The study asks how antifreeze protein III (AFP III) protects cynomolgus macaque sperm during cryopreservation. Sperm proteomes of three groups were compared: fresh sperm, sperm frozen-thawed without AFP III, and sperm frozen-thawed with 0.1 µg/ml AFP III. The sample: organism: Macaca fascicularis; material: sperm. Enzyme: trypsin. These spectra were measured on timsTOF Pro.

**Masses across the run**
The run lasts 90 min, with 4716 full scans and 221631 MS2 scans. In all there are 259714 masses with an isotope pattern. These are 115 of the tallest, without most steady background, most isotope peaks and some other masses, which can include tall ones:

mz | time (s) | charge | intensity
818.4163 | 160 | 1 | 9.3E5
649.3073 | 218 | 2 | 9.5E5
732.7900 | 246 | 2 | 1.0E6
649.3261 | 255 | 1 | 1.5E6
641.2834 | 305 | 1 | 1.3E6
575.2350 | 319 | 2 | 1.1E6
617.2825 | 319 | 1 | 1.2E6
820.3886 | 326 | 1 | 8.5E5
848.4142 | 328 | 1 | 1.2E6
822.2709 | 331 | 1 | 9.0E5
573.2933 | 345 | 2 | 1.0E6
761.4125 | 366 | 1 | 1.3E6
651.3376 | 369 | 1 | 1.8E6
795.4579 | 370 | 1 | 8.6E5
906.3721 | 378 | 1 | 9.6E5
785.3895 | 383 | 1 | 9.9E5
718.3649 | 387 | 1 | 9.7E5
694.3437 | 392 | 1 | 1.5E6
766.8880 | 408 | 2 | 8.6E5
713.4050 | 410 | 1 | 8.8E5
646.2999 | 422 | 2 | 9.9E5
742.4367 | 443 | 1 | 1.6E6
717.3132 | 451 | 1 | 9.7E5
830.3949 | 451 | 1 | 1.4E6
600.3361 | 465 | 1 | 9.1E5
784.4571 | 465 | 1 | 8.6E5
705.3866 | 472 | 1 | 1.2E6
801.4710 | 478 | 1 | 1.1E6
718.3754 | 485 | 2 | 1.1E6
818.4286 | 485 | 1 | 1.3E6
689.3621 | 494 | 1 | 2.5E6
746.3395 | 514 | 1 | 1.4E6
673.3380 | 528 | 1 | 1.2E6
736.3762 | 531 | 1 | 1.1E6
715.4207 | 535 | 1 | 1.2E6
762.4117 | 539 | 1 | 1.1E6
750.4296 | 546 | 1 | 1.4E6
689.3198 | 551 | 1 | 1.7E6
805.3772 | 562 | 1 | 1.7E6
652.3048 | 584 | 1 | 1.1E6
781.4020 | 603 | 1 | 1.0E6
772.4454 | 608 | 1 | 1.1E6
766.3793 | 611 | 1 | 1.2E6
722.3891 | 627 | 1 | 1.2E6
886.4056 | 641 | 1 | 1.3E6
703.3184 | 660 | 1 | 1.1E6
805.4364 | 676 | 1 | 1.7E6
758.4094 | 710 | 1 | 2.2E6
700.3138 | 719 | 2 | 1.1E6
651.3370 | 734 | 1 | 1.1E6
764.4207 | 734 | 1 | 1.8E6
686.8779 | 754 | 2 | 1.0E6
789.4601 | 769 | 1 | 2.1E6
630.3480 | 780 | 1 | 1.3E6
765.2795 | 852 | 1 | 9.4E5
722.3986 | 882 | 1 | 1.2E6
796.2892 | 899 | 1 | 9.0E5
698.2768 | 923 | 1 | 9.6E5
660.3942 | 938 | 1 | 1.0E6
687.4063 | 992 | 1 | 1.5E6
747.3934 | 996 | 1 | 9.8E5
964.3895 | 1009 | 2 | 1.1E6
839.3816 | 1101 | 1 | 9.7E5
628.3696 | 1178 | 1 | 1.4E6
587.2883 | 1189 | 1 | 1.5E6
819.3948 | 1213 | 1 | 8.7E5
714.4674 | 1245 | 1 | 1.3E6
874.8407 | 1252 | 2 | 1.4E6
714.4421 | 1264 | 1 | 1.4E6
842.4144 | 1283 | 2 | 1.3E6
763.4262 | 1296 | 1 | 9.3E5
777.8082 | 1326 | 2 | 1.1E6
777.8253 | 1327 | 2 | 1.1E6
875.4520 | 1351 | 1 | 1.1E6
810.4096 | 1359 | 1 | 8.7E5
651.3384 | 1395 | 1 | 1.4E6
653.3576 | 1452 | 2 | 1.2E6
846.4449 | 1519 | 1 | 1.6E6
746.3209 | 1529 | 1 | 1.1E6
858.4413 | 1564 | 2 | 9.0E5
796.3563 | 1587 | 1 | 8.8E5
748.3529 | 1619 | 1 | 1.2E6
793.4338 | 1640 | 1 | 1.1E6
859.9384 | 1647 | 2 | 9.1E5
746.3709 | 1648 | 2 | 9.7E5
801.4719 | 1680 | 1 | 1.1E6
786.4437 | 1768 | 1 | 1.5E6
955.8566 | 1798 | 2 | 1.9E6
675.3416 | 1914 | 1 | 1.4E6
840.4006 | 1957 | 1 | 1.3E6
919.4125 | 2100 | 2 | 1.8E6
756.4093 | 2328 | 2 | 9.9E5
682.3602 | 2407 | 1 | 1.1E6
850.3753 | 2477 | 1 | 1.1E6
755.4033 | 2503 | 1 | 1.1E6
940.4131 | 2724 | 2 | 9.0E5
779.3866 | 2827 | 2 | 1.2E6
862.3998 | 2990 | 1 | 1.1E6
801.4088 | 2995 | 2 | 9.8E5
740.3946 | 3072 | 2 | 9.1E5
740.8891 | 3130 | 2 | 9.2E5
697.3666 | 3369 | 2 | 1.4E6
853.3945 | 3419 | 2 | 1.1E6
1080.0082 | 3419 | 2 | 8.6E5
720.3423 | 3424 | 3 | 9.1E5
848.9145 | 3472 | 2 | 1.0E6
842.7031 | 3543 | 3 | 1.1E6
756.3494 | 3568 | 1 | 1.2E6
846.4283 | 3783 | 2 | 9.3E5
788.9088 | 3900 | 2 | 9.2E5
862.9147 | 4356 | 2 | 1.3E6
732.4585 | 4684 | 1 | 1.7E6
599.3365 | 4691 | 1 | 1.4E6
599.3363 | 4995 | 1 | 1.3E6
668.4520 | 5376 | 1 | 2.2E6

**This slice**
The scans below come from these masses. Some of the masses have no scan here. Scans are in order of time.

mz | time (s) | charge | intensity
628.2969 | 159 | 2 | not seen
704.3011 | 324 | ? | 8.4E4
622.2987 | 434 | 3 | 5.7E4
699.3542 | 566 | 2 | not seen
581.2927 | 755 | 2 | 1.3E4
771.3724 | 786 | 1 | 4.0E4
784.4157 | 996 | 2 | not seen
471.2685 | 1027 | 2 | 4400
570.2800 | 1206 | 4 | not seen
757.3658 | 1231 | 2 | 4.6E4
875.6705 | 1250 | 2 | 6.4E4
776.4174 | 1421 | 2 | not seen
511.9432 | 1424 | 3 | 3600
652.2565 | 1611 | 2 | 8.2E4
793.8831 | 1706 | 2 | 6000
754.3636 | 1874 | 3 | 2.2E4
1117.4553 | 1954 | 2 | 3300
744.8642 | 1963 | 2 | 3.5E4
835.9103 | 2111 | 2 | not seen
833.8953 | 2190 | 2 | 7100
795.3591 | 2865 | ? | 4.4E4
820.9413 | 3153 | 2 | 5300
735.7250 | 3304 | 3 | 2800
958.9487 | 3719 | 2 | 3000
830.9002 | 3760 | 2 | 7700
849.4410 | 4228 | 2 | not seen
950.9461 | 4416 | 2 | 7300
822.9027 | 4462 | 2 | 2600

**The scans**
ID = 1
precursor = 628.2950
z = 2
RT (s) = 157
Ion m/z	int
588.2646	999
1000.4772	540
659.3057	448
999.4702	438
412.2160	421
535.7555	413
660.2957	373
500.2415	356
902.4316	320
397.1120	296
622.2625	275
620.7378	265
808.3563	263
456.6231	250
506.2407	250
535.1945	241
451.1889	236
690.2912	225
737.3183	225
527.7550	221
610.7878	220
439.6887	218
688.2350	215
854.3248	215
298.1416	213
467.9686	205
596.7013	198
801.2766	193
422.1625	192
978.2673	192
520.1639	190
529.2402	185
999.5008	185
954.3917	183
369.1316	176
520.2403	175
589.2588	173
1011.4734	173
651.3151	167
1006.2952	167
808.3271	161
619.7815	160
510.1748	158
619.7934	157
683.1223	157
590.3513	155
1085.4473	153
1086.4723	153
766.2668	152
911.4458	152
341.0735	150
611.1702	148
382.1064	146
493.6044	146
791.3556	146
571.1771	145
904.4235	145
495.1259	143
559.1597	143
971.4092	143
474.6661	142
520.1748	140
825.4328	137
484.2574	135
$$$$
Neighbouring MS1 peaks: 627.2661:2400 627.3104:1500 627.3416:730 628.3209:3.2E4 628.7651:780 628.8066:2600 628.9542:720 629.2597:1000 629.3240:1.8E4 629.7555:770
Marked peaks: internal APDK 412.2160 | b5-H2O+ 451.1889 | y10++ 500.2415 | y11++ 535.7555 | y6+ 588.2646 | p-NH3++ 619.7934 | b7-NH3+ 651.3151 | y7+ 659.3057 | y9+ 902.4316 | y10+ 999.4702 | y10+ M+1 1000.4772
Match: NAAPDKAPGSGDR
Certainty: 90%
Other possibilities: none close

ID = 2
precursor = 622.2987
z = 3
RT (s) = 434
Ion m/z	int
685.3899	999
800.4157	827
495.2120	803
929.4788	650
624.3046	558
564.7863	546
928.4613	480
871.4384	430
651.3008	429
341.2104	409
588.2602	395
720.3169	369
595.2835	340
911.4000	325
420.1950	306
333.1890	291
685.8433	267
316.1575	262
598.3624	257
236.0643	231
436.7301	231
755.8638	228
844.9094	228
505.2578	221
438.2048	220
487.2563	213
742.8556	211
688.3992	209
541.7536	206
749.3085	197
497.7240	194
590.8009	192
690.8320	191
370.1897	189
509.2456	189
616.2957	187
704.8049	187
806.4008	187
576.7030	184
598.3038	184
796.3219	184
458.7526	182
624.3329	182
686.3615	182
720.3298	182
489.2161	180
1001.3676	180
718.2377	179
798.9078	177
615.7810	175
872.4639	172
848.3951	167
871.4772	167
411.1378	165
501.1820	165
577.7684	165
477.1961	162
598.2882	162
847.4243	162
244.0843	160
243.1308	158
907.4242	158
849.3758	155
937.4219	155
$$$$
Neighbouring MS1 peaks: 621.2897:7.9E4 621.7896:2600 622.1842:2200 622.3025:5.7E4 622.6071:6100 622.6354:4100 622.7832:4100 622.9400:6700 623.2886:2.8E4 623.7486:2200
Marked peaks: y3+ 341.2104 | b4-H2O+ 477.1961 | b10-NH3++ 489.2161 | b4+ 495.2120 | b10++ 497.7240 | y5+ 598.3624 | p-H2O+++ 616.2957 | b6+ 651.3008 | y6+ 685.3899 | y14++ 685.8433 | b7-H2O+ 720.3298 | y7+ 800.4157 | b8-NH3+ 849.3758 | y8+ 871.4384 | y9+ 928.4613 | b9+ 937.4219
Match: DHIEVGSQAGADSTRPPK
Certainty: 90%
Other possibilities: none close

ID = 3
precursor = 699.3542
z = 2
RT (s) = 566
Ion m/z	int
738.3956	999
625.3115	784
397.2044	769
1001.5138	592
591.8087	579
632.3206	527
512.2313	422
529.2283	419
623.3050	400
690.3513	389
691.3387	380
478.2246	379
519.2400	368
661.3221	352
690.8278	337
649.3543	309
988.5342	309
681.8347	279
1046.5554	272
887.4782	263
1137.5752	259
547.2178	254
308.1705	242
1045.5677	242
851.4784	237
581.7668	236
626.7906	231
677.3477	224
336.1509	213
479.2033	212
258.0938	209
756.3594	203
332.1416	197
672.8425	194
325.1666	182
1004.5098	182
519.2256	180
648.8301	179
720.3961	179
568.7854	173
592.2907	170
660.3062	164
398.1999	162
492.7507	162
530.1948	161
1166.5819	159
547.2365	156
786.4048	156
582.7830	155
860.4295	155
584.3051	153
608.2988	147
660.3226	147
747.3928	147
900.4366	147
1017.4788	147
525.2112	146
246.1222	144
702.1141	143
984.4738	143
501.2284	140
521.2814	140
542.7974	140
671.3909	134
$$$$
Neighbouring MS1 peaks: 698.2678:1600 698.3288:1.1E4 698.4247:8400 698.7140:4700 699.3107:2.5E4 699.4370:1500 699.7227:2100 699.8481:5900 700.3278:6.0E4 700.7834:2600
Marked peaks: internal GHI 308.1705 | internal HGH 332.1416 | y3+ 397.2044 | b9-NH3++ 492.7507 | y4+ 512.2313 | a5+ 519.2400 | b5-H2O+ 529.2283 | b5-NH3+ 530.1948 | b5+ 547.2365 | b10++ 582.7830 | y10++ 591.8087 | y5+ 625.3115 | a6+ 632.3206 | y11++ 648.8301 | b6+ 660.3226 | p-H2O++ 690.3513 | y6-H2O+ 720.3961 | y6+ 738.3956 | b7-NH3+ 756.3594 | y7+ 851.4784 | b9-NH3+ 984.4738 | y8+ 988.5342 | b9+ 1001.5138 | y9+ 1045.5677
Match: TNHGHILLDYSK
Certainty: 99%
Other possibilities: none close

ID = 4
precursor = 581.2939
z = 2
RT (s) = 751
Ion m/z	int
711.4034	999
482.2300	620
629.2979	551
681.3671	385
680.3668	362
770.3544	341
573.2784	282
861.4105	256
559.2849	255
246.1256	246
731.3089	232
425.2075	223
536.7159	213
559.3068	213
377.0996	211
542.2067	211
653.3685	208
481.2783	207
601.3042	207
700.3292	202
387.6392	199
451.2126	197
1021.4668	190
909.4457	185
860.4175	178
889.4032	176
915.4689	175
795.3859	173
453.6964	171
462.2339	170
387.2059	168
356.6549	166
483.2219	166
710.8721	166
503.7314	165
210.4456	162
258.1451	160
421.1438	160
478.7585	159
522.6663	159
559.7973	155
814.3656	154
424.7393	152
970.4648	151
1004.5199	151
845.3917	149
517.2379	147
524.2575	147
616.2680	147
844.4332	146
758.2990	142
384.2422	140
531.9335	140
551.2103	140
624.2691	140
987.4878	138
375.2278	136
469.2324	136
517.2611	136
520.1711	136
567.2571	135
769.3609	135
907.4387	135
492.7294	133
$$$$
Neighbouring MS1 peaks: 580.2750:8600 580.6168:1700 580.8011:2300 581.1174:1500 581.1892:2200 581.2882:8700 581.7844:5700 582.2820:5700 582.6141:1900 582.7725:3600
Marked peaks: y5-H2O++ 258.1451 | y3+ 375.2278 | b4+ 482.2300 | a5+ 601.3042 | b5+ 629.2979 | y6+ 680.3668 | b6+ 700.3292 | b7-H2O+ 769.3609 | b7-NH3+ 770.3544 | y7+ 795.3859 | b9-NH3+ 970.4648 | b9+ 987.4878
Match: RLN(-nh3)DFASTVR
Certainty: 55%
Other possibilities: none of these, probability 45%

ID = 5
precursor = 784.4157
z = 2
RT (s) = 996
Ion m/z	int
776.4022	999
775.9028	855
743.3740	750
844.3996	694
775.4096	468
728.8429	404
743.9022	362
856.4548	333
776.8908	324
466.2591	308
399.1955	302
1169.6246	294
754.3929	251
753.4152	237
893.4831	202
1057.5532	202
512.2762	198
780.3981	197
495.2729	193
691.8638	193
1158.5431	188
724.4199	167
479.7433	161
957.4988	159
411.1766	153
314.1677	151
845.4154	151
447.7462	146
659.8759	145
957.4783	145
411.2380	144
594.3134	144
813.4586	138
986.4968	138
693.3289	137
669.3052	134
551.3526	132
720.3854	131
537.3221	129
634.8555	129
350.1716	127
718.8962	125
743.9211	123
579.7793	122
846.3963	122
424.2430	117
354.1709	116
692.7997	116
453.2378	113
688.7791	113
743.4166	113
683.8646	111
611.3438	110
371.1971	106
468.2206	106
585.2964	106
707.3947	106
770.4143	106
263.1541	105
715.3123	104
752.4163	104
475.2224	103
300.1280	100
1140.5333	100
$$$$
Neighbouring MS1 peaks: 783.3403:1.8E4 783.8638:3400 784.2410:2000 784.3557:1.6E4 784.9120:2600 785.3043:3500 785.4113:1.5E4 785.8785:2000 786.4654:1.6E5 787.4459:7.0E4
Marked peaks: b3+ 300.1280 | a4+ 371.1971 | b4+ 399.1955 | y4-NH3+ 475.2224 | b5+ 512.2762 | b6-NH3+ 594.3134 | b6+ 611.3438 | y11++ 634.8555 | b7-NH3+ 707.3947 | y13++ 720.3854 | b7+ 724.4199 | p-CH4SO++ 752.4163 | p-H2O++ 775.4096 | p-NH3++ 775.9028 | p-NH3++ M+1 776.4022 | y7-CH4SO+ 780.3981 | y7+ 844.3996 | y8-CH4SO+ 893.4831 | y8+ 957.4783 | y10+ 1169.6246
Match: QGNVLVISHQAVM(ox)R
Certainty: 90%
Other possibilities: none close

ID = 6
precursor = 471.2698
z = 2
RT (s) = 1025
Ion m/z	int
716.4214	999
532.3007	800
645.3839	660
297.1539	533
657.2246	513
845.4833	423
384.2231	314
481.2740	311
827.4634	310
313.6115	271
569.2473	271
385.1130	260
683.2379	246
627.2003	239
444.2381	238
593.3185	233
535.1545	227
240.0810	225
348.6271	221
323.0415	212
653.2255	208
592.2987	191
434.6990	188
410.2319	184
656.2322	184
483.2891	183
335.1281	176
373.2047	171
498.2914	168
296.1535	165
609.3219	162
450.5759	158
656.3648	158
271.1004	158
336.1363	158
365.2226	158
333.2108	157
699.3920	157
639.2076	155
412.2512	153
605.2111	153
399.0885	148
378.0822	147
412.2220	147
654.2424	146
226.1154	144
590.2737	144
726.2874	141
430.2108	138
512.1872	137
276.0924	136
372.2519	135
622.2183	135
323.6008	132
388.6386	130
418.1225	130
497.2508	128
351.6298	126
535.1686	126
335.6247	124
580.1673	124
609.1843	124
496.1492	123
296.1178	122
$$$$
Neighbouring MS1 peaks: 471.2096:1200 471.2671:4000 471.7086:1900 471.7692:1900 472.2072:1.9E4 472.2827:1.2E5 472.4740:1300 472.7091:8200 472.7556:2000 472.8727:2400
Marked peaks: b2+ 226.1154 | b3+ 297.1539 | y3+ 333.2108 | b4+ 410.2319 | internal IAQV 412.2512 | y4-NH3+ 444.2381 | b5+ 481.2740 | y5+ 532.3007 | b6-NH3+ 592.2987 | b6+ 609.3219 | y6+ 645.3839 | y7-NH3+ 699.3920 | y7+ 716.4214 | y8-NH3+ 827.4634
Match: PQAIAQVSK
Certainty: 98%
Other possibilities: none close

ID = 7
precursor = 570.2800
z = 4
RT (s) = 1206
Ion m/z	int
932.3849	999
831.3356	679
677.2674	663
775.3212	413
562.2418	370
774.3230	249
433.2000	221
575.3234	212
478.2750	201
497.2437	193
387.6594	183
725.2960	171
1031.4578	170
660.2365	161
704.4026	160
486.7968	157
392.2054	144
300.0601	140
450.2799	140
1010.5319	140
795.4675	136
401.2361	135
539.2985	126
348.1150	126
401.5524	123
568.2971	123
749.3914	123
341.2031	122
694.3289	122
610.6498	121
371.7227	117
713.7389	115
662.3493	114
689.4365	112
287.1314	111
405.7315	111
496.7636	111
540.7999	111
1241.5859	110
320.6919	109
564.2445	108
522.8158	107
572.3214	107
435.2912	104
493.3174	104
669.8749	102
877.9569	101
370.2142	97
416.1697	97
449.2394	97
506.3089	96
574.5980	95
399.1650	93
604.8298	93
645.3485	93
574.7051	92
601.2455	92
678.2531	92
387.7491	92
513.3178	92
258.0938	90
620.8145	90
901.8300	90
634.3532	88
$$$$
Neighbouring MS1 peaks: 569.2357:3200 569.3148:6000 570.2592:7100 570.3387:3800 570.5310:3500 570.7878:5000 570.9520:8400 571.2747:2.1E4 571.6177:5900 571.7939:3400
Marked peaks: y2-NH3+ 287.1314 | y6++ 387.6594 | y7++ 416.1697 | y3+ 433.2000 | internal HAIK 450.2799 | y4+ 562.2418 | internal PGVHAI 575.3234 | y5-NH3+ 660.2365 | y5+ 677.2674 | b7+ 725.2960 | y6+ 774.3230 | y7+ 831.3356 | y8+ 932.3849 | y9+ 1031.4578 | y11+ 1241.5859
Match: C(cam)SSPGVHAIKPIVTGPDEEER
Certainty: 90%
Other possibilities: none close

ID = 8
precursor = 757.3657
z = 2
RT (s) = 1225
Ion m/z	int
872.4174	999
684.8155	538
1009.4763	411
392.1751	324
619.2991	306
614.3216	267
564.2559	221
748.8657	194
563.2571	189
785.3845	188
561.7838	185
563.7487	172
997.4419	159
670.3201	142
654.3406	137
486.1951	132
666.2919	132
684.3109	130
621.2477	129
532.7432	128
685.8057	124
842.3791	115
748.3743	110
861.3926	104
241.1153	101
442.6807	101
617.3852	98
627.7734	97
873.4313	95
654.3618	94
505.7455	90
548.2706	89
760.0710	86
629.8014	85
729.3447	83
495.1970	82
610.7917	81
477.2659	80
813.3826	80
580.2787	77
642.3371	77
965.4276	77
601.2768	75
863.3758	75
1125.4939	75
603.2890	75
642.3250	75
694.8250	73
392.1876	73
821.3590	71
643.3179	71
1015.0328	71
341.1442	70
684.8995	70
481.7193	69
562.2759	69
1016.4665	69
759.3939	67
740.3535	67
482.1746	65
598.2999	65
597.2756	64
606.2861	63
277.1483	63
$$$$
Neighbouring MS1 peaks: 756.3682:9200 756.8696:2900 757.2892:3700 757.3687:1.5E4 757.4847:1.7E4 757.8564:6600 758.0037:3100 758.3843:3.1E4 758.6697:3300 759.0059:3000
Marked peaks: b2+ 277.1483 | b3+ 392.1876 | y9++ 561.7838 | b9++ 563.2571 | b10-H2O++ 610.7917 | a5+ 614.3216 | y10++ 619.2991 | b5+ 642.3250 | y5+ 654.3618 | b11++ 684.3109 | b6+ 729.3447 | p-H2O++ 748.3743 | p-NH3++ 748.8657 | y6+ 785.3845 | b7-H2O+ 842.3791 | y7+ 872.4174 | b8+ 997.4419 | y8+ 1009.4763 | b9+ 1125.4939
Match: YLDIHSMHQLEK
Certainty: 99%
Other possibilities: none close

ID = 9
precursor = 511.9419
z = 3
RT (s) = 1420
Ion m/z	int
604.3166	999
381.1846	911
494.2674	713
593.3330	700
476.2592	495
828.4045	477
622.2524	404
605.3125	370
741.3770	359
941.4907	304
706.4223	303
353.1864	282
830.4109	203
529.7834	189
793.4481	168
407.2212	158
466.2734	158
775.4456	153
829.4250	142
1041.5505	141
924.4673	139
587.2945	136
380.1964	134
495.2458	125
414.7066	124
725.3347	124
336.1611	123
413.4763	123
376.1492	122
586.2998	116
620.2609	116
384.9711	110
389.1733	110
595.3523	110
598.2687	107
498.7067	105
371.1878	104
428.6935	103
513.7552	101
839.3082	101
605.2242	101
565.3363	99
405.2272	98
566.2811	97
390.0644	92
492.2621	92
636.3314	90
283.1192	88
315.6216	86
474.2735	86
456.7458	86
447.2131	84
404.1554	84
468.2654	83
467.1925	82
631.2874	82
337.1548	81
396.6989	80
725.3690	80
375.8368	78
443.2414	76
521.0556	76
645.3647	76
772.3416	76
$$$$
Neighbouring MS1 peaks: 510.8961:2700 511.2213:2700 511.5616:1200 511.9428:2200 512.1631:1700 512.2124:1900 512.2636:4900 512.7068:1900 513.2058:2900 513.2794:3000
Marked peaks: nothing assigned
Match: unknown

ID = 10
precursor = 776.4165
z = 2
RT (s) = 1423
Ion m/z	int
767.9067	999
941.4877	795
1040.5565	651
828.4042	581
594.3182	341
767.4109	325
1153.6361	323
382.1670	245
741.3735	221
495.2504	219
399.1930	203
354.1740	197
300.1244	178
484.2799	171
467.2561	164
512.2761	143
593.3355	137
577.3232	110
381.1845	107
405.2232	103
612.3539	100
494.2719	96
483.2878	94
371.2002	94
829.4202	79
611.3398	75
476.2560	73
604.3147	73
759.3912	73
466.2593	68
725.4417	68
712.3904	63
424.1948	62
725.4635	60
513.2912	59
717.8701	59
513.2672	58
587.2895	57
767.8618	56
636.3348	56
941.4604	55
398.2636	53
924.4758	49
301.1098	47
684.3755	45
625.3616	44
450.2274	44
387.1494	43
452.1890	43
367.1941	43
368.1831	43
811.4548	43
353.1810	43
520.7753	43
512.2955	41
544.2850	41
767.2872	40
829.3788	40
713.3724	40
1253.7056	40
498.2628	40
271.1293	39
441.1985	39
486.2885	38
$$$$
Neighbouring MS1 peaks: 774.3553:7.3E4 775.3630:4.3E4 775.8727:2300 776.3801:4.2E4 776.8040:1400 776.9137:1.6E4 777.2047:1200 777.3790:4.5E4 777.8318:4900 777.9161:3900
Relative to scan 5, the neutral mass is about 16.00 Da lighter. Recurring here: scan 5's b3+, b4+, b5+ and b6+. Shifted by that mass, divided by the ion's charge: that scan's y7+ to 828.4042, y8+ to 941.4877, y10+ to 1153.6361, y13++ to 712.3904.
Marked peaks: b3+ 300.1244 | a4+ 371.2002 | b4-H2O+ 381.1845 | b4-NH3+ 382.1670 | b4+ 399.1930 | y3+ 405.2232 | y4+ 476.2560 | a5+ 484.2799 | b5-H2O+ 494.2719 | b5-NH3+ 495.2504 | b5+ 512.2761 | y9++ 520.7753 | y10++ 577.3232 | y5-NH3+ 587.2895 | b6-H2O+ 593.3355 | b6-NH3+ 594.3182 | y5+ 604.3147 | b6+ 611.3398 | y13++ 712.3904 | y6+ 741.3735 | p-H2O++ 767.4109 | p-NH3++ 767.9067 | b8+ 811.4548 | y7+ 828.4042 | y8+ 941.4877 | y9+ 1040.5565 | y10+ 1153.6361
Match: QGNVLVISHQAVMR
Certainty: 99%
Other possibilities: none close

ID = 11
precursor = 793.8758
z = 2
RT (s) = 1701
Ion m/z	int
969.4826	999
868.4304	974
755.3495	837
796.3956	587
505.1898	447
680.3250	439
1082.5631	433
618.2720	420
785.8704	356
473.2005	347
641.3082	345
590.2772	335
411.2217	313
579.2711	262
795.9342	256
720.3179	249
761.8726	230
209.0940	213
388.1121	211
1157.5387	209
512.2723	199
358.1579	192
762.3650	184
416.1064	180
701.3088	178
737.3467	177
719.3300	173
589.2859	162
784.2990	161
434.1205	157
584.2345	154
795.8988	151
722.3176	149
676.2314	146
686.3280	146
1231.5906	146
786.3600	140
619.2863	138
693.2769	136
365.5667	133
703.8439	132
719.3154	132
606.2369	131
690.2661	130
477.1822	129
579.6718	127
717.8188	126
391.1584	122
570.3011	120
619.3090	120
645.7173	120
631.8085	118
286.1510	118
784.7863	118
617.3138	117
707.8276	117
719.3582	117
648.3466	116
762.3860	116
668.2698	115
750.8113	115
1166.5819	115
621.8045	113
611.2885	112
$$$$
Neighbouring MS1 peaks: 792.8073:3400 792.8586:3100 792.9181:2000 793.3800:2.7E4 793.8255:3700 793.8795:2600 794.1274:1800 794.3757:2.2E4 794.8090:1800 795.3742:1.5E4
Marked peaks: b3+ 358.1579 | y3+ 411.2217 | b4+ 505.1898 | y4+ 512.2723 | a5+ 590.2772 | b5+ 618.2720 | y5+ 641.3082 | b6-H2O+ 701.3088 | b6+ 719.3300 | y6-H2O+ 737.3467 | y6+ 755.3495 | y7+ 868.4304 | y8+ 969.4826 | y9+ 1082.5631
Match: VEEM(ox)LTLNETYTK
Certainty: 99%
Other possibilities: none close

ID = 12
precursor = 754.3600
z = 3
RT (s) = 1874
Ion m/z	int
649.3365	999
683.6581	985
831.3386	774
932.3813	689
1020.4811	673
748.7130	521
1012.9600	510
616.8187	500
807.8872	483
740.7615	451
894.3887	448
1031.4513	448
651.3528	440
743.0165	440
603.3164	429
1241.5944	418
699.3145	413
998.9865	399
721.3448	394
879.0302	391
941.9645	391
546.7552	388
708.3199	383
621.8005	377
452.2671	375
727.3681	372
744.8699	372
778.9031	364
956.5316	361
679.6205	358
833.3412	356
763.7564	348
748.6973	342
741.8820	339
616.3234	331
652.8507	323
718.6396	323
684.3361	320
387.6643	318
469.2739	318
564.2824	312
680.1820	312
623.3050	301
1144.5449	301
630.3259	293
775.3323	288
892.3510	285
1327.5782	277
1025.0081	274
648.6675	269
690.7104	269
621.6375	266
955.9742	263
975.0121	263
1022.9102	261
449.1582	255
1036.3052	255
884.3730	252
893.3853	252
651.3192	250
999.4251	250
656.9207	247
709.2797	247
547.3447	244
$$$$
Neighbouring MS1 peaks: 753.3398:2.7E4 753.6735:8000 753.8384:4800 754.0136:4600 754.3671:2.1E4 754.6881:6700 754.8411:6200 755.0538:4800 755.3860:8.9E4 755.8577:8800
Marked peaks: y6++ 387.6643 | y18+++ 648.6675 | y13++ 741.8820 | p-NH3+++ 748.6973 | y7+ 831.3386 | y8+ 932.3813 | b10+ 1020.4811 | y9+ 1031.4513 | y10+ 1144.5449 | y11+ 1241.5944
Match: C(pyrocam)SSPGVHAIKPIVTGPDEEER
Certainty: 35%
Other possibilities: none of these, probability 65%

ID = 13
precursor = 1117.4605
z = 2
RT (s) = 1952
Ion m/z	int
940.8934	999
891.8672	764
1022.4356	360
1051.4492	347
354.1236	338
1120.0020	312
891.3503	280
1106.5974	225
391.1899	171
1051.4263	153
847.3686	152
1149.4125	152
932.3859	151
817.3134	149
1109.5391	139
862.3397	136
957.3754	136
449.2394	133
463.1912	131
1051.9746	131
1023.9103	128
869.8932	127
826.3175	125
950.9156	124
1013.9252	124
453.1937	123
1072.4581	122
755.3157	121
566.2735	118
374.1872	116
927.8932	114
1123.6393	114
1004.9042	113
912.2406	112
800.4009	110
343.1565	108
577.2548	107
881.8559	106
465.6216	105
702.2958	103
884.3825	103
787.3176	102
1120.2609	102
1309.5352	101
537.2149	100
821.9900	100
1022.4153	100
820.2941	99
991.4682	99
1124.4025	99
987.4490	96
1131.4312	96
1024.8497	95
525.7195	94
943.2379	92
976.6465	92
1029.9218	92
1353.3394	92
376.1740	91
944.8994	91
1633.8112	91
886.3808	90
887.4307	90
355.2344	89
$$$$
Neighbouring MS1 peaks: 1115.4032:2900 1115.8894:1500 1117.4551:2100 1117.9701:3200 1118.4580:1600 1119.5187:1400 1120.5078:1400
Marked peaks: y3+ 354.1236 | y4+ 453.1937 | b4+ 463.1912 | y5+ 566.2735 | b7+ 817.3134 | b15-NH3++ 826.3175 | y16++ 886.3808 | b16++ 891.3503 | b17-NH3++ 932.3859 | b17++ 940.8934 | b18-NH3++ 1013.9252 | b18++ 1022.4356 | y19-H2O++ 1051.4492 | b10-NH3+ 1131.4312
Match: NGQYGC(cam)HPYAGTTTC(cam)LVYGD
Certainty: 55%
Other possibilities: none of these, probability 45%

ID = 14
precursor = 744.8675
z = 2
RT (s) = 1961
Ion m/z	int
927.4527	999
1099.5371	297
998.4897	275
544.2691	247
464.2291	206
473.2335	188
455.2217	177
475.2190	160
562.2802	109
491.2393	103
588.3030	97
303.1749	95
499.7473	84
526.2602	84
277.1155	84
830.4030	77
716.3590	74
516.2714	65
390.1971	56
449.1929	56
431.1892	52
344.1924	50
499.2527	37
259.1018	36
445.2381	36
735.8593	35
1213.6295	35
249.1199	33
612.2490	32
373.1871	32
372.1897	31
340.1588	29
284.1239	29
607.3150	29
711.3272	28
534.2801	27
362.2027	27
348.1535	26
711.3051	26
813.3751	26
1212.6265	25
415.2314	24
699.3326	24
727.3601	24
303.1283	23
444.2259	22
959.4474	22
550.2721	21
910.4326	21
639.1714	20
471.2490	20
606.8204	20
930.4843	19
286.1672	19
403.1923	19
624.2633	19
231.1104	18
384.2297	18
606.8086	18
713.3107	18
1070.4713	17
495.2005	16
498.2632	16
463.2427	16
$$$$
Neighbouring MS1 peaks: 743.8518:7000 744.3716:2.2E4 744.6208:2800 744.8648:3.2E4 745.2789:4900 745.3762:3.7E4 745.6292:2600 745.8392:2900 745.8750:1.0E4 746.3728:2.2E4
Marked peaks: a2+ 249.1199 | b2-H2O+ 259.1018 | b2+ 277.1155 | y2+ 303.1749 | internal PNQ 340.1588 | a3+ 362.2027 | b3-H2O+ 372.1897 | b3+ 390.1971 | y8-H2O++ 455.2217 | y8++ 464.2291 | b4-H2O+ 473.2335 | y4+ 475.2190 | y9-NH3++ 491.2393 | y9++ 499.7473 | b5-H2O+ 544.2691 | y10++ 550.2721 | b5+ 562.2802 | y5+ 588.3030 | y11++ 606.8204 | y6-NH3+ 699.3326 | y6+ 716.3590 | p-H2O++ 735.8593 | y7-NH3+ 813.3751 | y7+ 830.4030 | y8-NH3+ 910.4326 | y8+ 927.4527 | y9+ 998.4897 | y10+ 1099.5371 | y11+ 1212.6265 | y11+ M+1 1213.6295
Match: EFLTAPNQLGDQR
Certainty: 99%
Other possibilities: none close

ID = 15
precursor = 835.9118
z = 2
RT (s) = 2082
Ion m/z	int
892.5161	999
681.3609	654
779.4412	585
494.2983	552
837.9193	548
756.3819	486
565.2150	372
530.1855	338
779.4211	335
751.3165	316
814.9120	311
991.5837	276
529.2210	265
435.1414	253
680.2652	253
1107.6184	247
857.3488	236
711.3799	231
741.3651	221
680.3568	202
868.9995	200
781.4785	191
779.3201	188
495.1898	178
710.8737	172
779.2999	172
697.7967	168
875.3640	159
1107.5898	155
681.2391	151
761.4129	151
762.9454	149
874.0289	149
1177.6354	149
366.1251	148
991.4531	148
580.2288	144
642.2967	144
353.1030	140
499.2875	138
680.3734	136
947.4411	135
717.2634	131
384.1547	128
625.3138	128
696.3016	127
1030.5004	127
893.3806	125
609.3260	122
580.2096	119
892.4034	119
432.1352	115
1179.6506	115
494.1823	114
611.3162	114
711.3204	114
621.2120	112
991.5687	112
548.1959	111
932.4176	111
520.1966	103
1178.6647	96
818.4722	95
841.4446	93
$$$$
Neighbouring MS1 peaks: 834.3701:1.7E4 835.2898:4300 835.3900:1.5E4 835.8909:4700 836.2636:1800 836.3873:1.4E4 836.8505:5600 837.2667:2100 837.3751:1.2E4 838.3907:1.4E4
Marked peaks: b3+ 366.1251 | b4+ 494.1823 | y4+ 494.2983 | b5-NH3+ 548.1959 | b5+ 565.2150 | y5+ 609.3260 | b6+ 680.2652 | y6+ 680.3734 | b13-NH3++ 697.7967 | y13++ 710.8737 | y13++ M+1 711.3799 | a7+ 751.3165 | y7-H2O+ 761.4129 | b7+ 779.3201 | y7+ 779.4412 | b8-NH3+ 875.3640 | b8+ 892.4034 | y8+ 892.5161 | b9+ 991.4531 | y9+ 991.5837 | y11+ 1177.6354
Match: SYDQADVLVADPHLK
Certainty: 99%
Other possibilities: none close

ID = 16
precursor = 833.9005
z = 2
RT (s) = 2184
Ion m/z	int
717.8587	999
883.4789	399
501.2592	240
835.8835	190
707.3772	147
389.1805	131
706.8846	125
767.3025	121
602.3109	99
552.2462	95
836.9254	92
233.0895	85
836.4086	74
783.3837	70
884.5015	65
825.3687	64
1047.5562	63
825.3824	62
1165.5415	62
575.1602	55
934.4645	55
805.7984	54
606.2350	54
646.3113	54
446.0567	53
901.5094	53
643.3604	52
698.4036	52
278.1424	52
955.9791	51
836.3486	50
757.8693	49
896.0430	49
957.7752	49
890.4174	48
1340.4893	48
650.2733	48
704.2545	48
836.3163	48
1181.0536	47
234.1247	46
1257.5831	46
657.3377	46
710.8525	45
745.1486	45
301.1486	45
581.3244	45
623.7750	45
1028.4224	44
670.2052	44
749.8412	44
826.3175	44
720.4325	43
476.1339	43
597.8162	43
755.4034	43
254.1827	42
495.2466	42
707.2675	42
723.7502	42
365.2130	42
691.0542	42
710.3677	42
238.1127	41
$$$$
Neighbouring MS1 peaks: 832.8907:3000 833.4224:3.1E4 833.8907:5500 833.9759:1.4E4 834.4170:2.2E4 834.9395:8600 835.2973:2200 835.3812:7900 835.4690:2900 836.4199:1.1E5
Marked peaks: b2+ 233.0895 | internal PYQ 389.1805 | y4+ 501.2592 | y5+ 602.3109 | y12++ 717.8587 | b6-NH3+ 767.3025 | y13++ 783.3837 | p-NH3++ 825.3824 | y8+ 883.4789
Match: TMPYQYPALTPEQK
Certainty: 85%
Other possibilities: none of these, probability 15%

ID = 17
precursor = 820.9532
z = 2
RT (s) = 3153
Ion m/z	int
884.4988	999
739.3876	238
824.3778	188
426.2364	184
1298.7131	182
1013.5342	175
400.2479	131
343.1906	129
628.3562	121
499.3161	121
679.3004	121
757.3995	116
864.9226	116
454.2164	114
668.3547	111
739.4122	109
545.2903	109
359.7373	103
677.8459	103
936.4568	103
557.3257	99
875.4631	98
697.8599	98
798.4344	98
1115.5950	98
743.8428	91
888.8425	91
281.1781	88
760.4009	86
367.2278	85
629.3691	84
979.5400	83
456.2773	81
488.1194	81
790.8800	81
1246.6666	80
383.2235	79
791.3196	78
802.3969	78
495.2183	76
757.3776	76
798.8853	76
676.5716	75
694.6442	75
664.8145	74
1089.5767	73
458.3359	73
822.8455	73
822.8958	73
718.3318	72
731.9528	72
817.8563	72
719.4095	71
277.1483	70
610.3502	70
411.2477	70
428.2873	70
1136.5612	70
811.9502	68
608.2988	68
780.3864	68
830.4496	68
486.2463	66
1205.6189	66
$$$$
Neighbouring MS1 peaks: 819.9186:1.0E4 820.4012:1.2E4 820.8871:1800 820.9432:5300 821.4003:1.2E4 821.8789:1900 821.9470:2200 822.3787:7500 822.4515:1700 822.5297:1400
Marked peaks: b4+ 343.1906 | b5+ 456.2773 | b7-H2O+ 610.3502 | b7+ 628.3562 | b8-H2O+ 739.3876 | b8+ 757.3995 | p-H2O++ 811.9502 | y8+ 884.4988 | y9+ 1013.5342 | y12+ 1298.7131
Match: ASLALATEPPTESLLK
Certainty: 85%
Other possibilities: none of these, probability 15%

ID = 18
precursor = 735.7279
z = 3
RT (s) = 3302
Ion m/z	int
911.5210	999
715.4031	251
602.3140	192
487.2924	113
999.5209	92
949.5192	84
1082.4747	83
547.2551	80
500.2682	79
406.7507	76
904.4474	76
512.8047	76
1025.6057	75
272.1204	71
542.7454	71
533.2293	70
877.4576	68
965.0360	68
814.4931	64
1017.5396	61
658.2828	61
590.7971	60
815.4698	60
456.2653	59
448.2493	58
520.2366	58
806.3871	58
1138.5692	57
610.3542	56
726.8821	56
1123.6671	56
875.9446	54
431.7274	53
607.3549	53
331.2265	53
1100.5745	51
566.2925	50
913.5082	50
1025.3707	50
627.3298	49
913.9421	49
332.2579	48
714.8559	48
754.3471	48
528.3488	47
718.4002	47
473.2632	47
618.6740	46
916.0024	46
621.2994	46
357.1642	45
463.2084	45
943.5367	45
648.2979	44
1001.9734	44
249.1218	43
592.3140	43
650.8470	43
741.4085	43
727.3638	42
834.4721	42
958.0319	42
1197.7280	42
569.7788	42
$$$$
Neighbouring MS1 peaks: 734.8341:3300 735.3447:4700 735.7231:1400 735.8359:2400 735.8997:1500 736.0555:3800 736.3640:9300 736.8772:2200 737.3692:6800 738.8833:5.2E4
Marked peaks: y8++ 456.2653 | y4+ 487.2924 | y9++ 512.8047 | b10-NH3++ 533.2293 | y5+ 602.3140 | y6+ 715.4031 | y8+ 911.5210 | y17++ 916.0024 | b10+ 1082.4747 | y10+ 1123.6671
Match: NYPEGHK(carb)AAAVLPVLDLAQR
Certainty: 30%
Other possibilities: none of these, probability 70%

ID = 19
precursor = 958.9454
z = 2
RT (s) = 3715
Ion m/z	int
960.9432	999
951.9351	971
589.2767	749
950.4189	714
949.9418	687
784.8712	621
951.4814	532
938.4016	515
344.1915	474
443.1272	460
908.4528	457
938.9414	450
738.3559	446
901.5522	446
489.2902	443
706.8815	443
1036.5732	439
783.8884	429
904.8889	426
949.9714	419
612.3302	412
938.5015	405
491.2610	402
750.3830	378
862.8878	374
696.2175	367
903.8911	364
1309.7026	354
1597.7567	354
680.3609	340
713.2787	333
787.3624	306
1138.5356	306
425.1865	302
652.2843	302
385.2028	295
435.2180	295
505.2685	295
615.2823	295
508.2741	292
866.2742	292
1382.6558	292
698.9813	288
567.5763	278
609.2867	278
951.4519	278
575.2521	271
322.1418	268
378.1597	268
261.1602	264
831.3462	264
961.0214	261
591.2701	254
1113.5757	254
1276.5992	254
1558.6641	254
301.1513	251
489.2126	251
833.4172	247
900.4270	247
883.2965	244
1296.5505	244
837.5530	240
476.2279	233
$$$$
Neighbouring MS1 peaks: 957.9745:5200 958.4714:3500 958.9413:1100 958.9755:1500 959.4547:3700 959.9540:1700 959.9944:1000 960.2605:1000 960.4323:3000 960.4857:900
Marked peaks: nothing assigned
Match: none found

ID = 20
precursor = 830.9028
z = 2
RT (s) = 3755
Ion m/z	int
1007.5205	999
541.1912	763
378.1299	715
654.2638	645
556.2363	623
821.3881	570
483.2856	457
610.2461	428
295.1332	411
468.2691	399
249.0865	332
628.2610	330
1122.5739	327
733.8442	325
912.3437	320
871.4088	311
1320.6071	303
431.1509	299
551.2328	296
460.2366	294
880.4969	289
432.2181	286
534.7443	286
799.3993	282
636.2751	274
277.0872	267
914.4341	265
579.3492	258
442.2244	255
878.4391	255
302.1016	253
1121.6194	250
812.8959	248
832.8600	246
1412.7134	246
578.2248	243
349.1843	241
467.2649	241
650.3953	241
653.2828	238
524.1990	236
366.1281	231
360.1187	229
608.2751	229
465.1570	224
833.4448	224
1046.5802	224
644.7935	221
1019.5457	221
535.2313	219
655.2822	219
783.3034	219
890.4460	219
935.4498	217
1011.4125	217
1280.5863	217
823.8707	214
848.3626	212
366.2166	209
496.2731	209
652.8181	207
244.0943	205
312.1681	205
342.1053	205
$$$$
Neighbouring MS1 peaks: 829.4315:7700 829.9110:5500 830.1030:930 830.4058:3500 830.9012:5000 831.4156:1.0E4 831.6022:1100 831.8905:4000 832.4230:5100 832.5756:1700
Marked peaks: b2+ 249.0865 | b3-H2O+ 360.1187 | y7-H2O++ 366.2166 | b3+ 378.1299 | b4+ 541.1912 | y5+ 579.3492 | b5-H2O+ 636.2751 | y6+ 650.3953 | b5+ 654.2638 | b6+ 783.3034 | b7-CH4SO+ 848.3626 | b7+ 912.3437 | y9+ 1007.5205 | b8+ 1011.4125 | y12+ 1412.7134
Match: TM(ox)EYLEEVAITFAK
Certainty: 90%
Other possibilities: none close

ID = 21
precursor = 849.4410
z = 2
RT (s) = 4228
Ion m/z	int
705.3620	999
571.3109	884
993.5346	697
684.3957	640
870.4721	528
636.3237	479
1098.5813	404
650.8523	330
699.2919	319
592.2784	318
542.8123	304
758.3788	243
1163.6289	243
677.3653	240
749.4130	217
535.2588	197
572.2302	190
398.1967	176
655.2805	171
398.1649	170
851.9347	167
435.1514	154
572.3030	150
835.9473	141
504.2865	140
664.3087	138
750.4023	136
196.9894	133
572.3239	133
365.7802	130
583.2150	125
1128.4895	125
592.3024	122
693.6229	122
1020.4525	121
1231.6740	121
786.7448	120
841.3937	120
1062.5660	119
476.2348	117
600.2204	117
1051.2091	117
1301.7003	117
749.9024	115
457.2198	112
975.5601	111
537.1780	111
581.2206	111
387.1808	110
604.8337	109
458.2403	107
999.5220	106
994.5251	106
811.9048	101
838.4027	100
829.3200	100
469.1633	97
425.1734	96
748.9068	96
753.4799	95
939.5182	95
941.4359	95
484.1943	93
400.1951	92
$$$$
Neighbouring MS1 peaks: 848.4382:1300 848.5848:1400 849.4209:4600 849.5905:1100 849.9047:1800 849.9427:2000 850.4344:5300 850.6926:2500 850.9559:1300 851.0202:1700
Marked peaks: b4+ 398.1967 | internal PVHGL 504.2865 | b5+ 535.2588 | b11-H2O++ 571.3109 | b6+ 592.2784 | y6+ 636.3237 | y12++ 650.8523 | a7+ 677.3653 | b7+ 705.3620 | y14++ 748.9068 | y7+ 749.4130 | y9+ 993.5346 | b10+ 1062.5660 | y11+ 1163.6289
Match: SNPVHGLPFLPGTSFK
Certainty: 80%
Other possibilities: none of these, probability 20%

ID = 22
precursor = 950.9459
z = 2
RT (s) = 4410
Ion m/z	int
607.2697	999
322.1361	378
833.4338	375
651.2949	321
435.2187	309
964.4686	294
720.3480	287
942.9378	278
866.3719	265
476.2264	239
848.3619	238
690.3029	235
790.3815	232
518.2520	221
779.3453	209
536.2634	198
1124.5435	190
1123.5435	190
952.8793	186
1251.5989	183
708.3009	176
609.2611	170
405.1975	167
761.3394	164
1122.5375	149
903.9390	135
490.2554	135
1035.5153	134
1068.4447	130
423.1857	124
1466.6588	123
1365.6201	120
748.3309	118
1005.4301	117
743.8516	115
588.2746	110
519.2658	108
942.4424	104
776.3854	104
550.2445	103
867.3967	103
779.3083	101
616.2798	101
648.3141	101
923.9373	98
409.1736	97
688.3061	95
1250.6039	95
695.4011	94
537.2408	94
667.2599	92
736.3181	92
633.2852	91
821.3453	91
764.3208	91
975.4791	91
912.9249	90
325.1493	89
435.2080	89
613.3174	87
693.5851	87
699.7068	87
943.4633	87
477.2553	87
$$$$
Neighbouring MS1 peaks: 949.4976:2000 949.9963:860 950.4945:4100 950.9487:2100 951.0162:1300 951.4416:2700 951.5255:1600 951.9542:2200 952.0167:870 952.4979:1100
Marked peaks: b3+ 322.1361 | y3+ 405.1975 | b4+ 435.2187 | y4+ 476.2264 | b5-H2O+ 518.2520 | b5+ 536.2634 | y11-H2O++ 588.2746 | y5+ 607.2697 | b6-H2O+ 633.2852 | b6+ 651.2949 | b7-H2O+ 690.3029 | b7+ 708.3009 | y6+ 720.3480 | b8-H2O+ 761.3394 | b8+ 779.3453 | y15++ 790.3815 | y7+ 833.4338 | b9-H2O+ 848.3619 | b9+ 866.3719 | p-NH3++ 942.4424 | y8+ 964.4686 | y9+ 1035.5153 | b11+ 1068.4447 | y10+ 1122.5375 | y10+ M+1 1123.5435 | y10+ M+2 1124.5435 | y12+ 1250.6039 | y13+ 1365.6201 | y14+ 1466.6588
Match: SSFLTDGASAMLIMAEEK
Certainty: 99%
Other possibilities: none close

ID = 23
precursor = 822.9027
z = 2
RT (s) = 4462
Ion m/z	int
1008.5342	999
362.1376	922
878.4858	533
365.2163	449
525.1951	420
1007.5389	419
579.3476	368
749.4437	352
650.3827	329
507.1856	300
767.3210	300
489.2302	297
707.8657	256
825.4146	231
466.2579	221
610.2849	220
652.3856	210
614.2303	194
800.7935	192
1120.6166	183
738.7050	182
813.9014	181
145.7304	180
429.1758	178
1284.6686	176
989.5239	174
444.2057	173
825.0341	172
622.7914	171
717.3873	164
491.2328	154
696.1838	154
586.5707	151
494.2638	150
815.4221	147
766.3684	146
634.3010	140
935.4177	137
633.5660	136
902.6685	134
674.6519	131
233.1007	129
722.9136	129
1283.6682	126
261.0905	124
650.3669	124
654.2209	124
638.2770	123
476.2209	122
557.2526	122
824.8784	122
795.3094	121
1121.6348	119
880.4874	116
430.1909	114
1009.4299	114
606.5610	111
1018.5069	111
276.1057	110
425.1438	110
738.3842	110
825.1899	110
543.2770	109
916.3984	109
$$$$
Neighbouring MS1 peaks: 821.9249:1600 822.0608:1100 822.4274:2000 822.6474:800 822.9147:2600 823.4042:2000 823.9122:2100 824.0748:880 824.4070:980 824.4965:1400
Compared with scan 20, the neutral mass is about 16.00 Da lighter. The peaks in common include that scan's y5+, y6+ and y9+. Moved by the same mass: that scan's b3+ to 362.1376, b4+ to 525.1951, b5+ to 638.2770, b6+ to 767.3210.
Marked peaks: b3+ 362.1376 | y3+ 365.2163 | y4+ 466.2579 | b4-H2O+ 507.1856 | b4+ 525.1951 | y5+ 579.3476 | a5+ 610.2849 | b5+ 638.2770 | y6+ 650.3827 | y7+ 749.4437 | b6+ 767.3210 | p-H2O++ 813.9014 | y8+ 878.4858 | y9-H2O+ 989.5239 | y9+ 1007.5389 | y10+ 1120.6166 | y11+ 1283.6682 | y11+ M+1 1284.6686
Match: TMEYLEEVAITFAK
Certainty: 99%
Other possibilities: none close

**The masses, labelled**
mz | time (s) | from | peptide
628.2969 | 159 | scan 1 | NAAPDKAPGSGDR
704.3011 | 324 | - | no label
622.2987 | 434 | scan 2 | DHIEVGSQAGADSTRPPK
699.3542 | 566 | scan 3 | TNHGHILLDYSK
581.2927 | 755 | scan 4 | RLN(-nh3)DFASTVR (uncertain)
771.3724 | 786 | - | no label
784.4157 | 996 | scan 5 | QGNVLVISHQAVM(ox)R
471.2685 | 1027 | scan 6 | PQAIAQVSK
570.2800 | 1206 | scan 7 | C(cam)SSPGVHAIKPIVTGPDEEER
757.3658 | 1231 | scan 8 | YLDIHSMHQLEK
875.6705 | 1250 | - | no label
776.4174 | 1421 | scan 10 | QGNVLVISHQAVMR
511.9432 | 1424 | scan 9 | no label
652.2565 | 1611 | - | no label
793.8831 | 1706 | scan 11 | VEEM(ox)LTLNETYTK
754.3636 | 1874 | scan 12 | C(pyrocam)SSPGVHAIKPIVTGPDEEER (only a guess)
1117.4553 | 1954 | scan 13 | NGQYGC(cam)HPYAGTTTC(cam)LVYGD (uncertain)
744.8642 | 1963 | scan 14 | EFLTAPNQLGDQR
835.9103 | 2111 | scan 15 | SYDQADVLVADPHLK
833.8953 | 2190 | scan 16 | TMPYQYPALTPEQK
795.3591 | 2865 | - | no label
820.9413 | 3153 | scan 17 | ASLALATEPPTESLLK
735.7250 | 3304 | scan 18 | NYPEGHK(carb)AAAVLPVLDLAQR (only a guess)
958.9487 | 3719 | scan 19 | no label
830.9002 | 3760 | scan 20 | TM(ox)EYLEEVAITFAK
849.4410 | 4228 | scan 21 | SNPVHGLPFLPGTSFK (uncertain)
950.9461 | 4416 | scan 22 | SSFLTDGASAMLIMAEEK
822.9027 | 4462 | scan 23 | TMEYLEEVAITFAK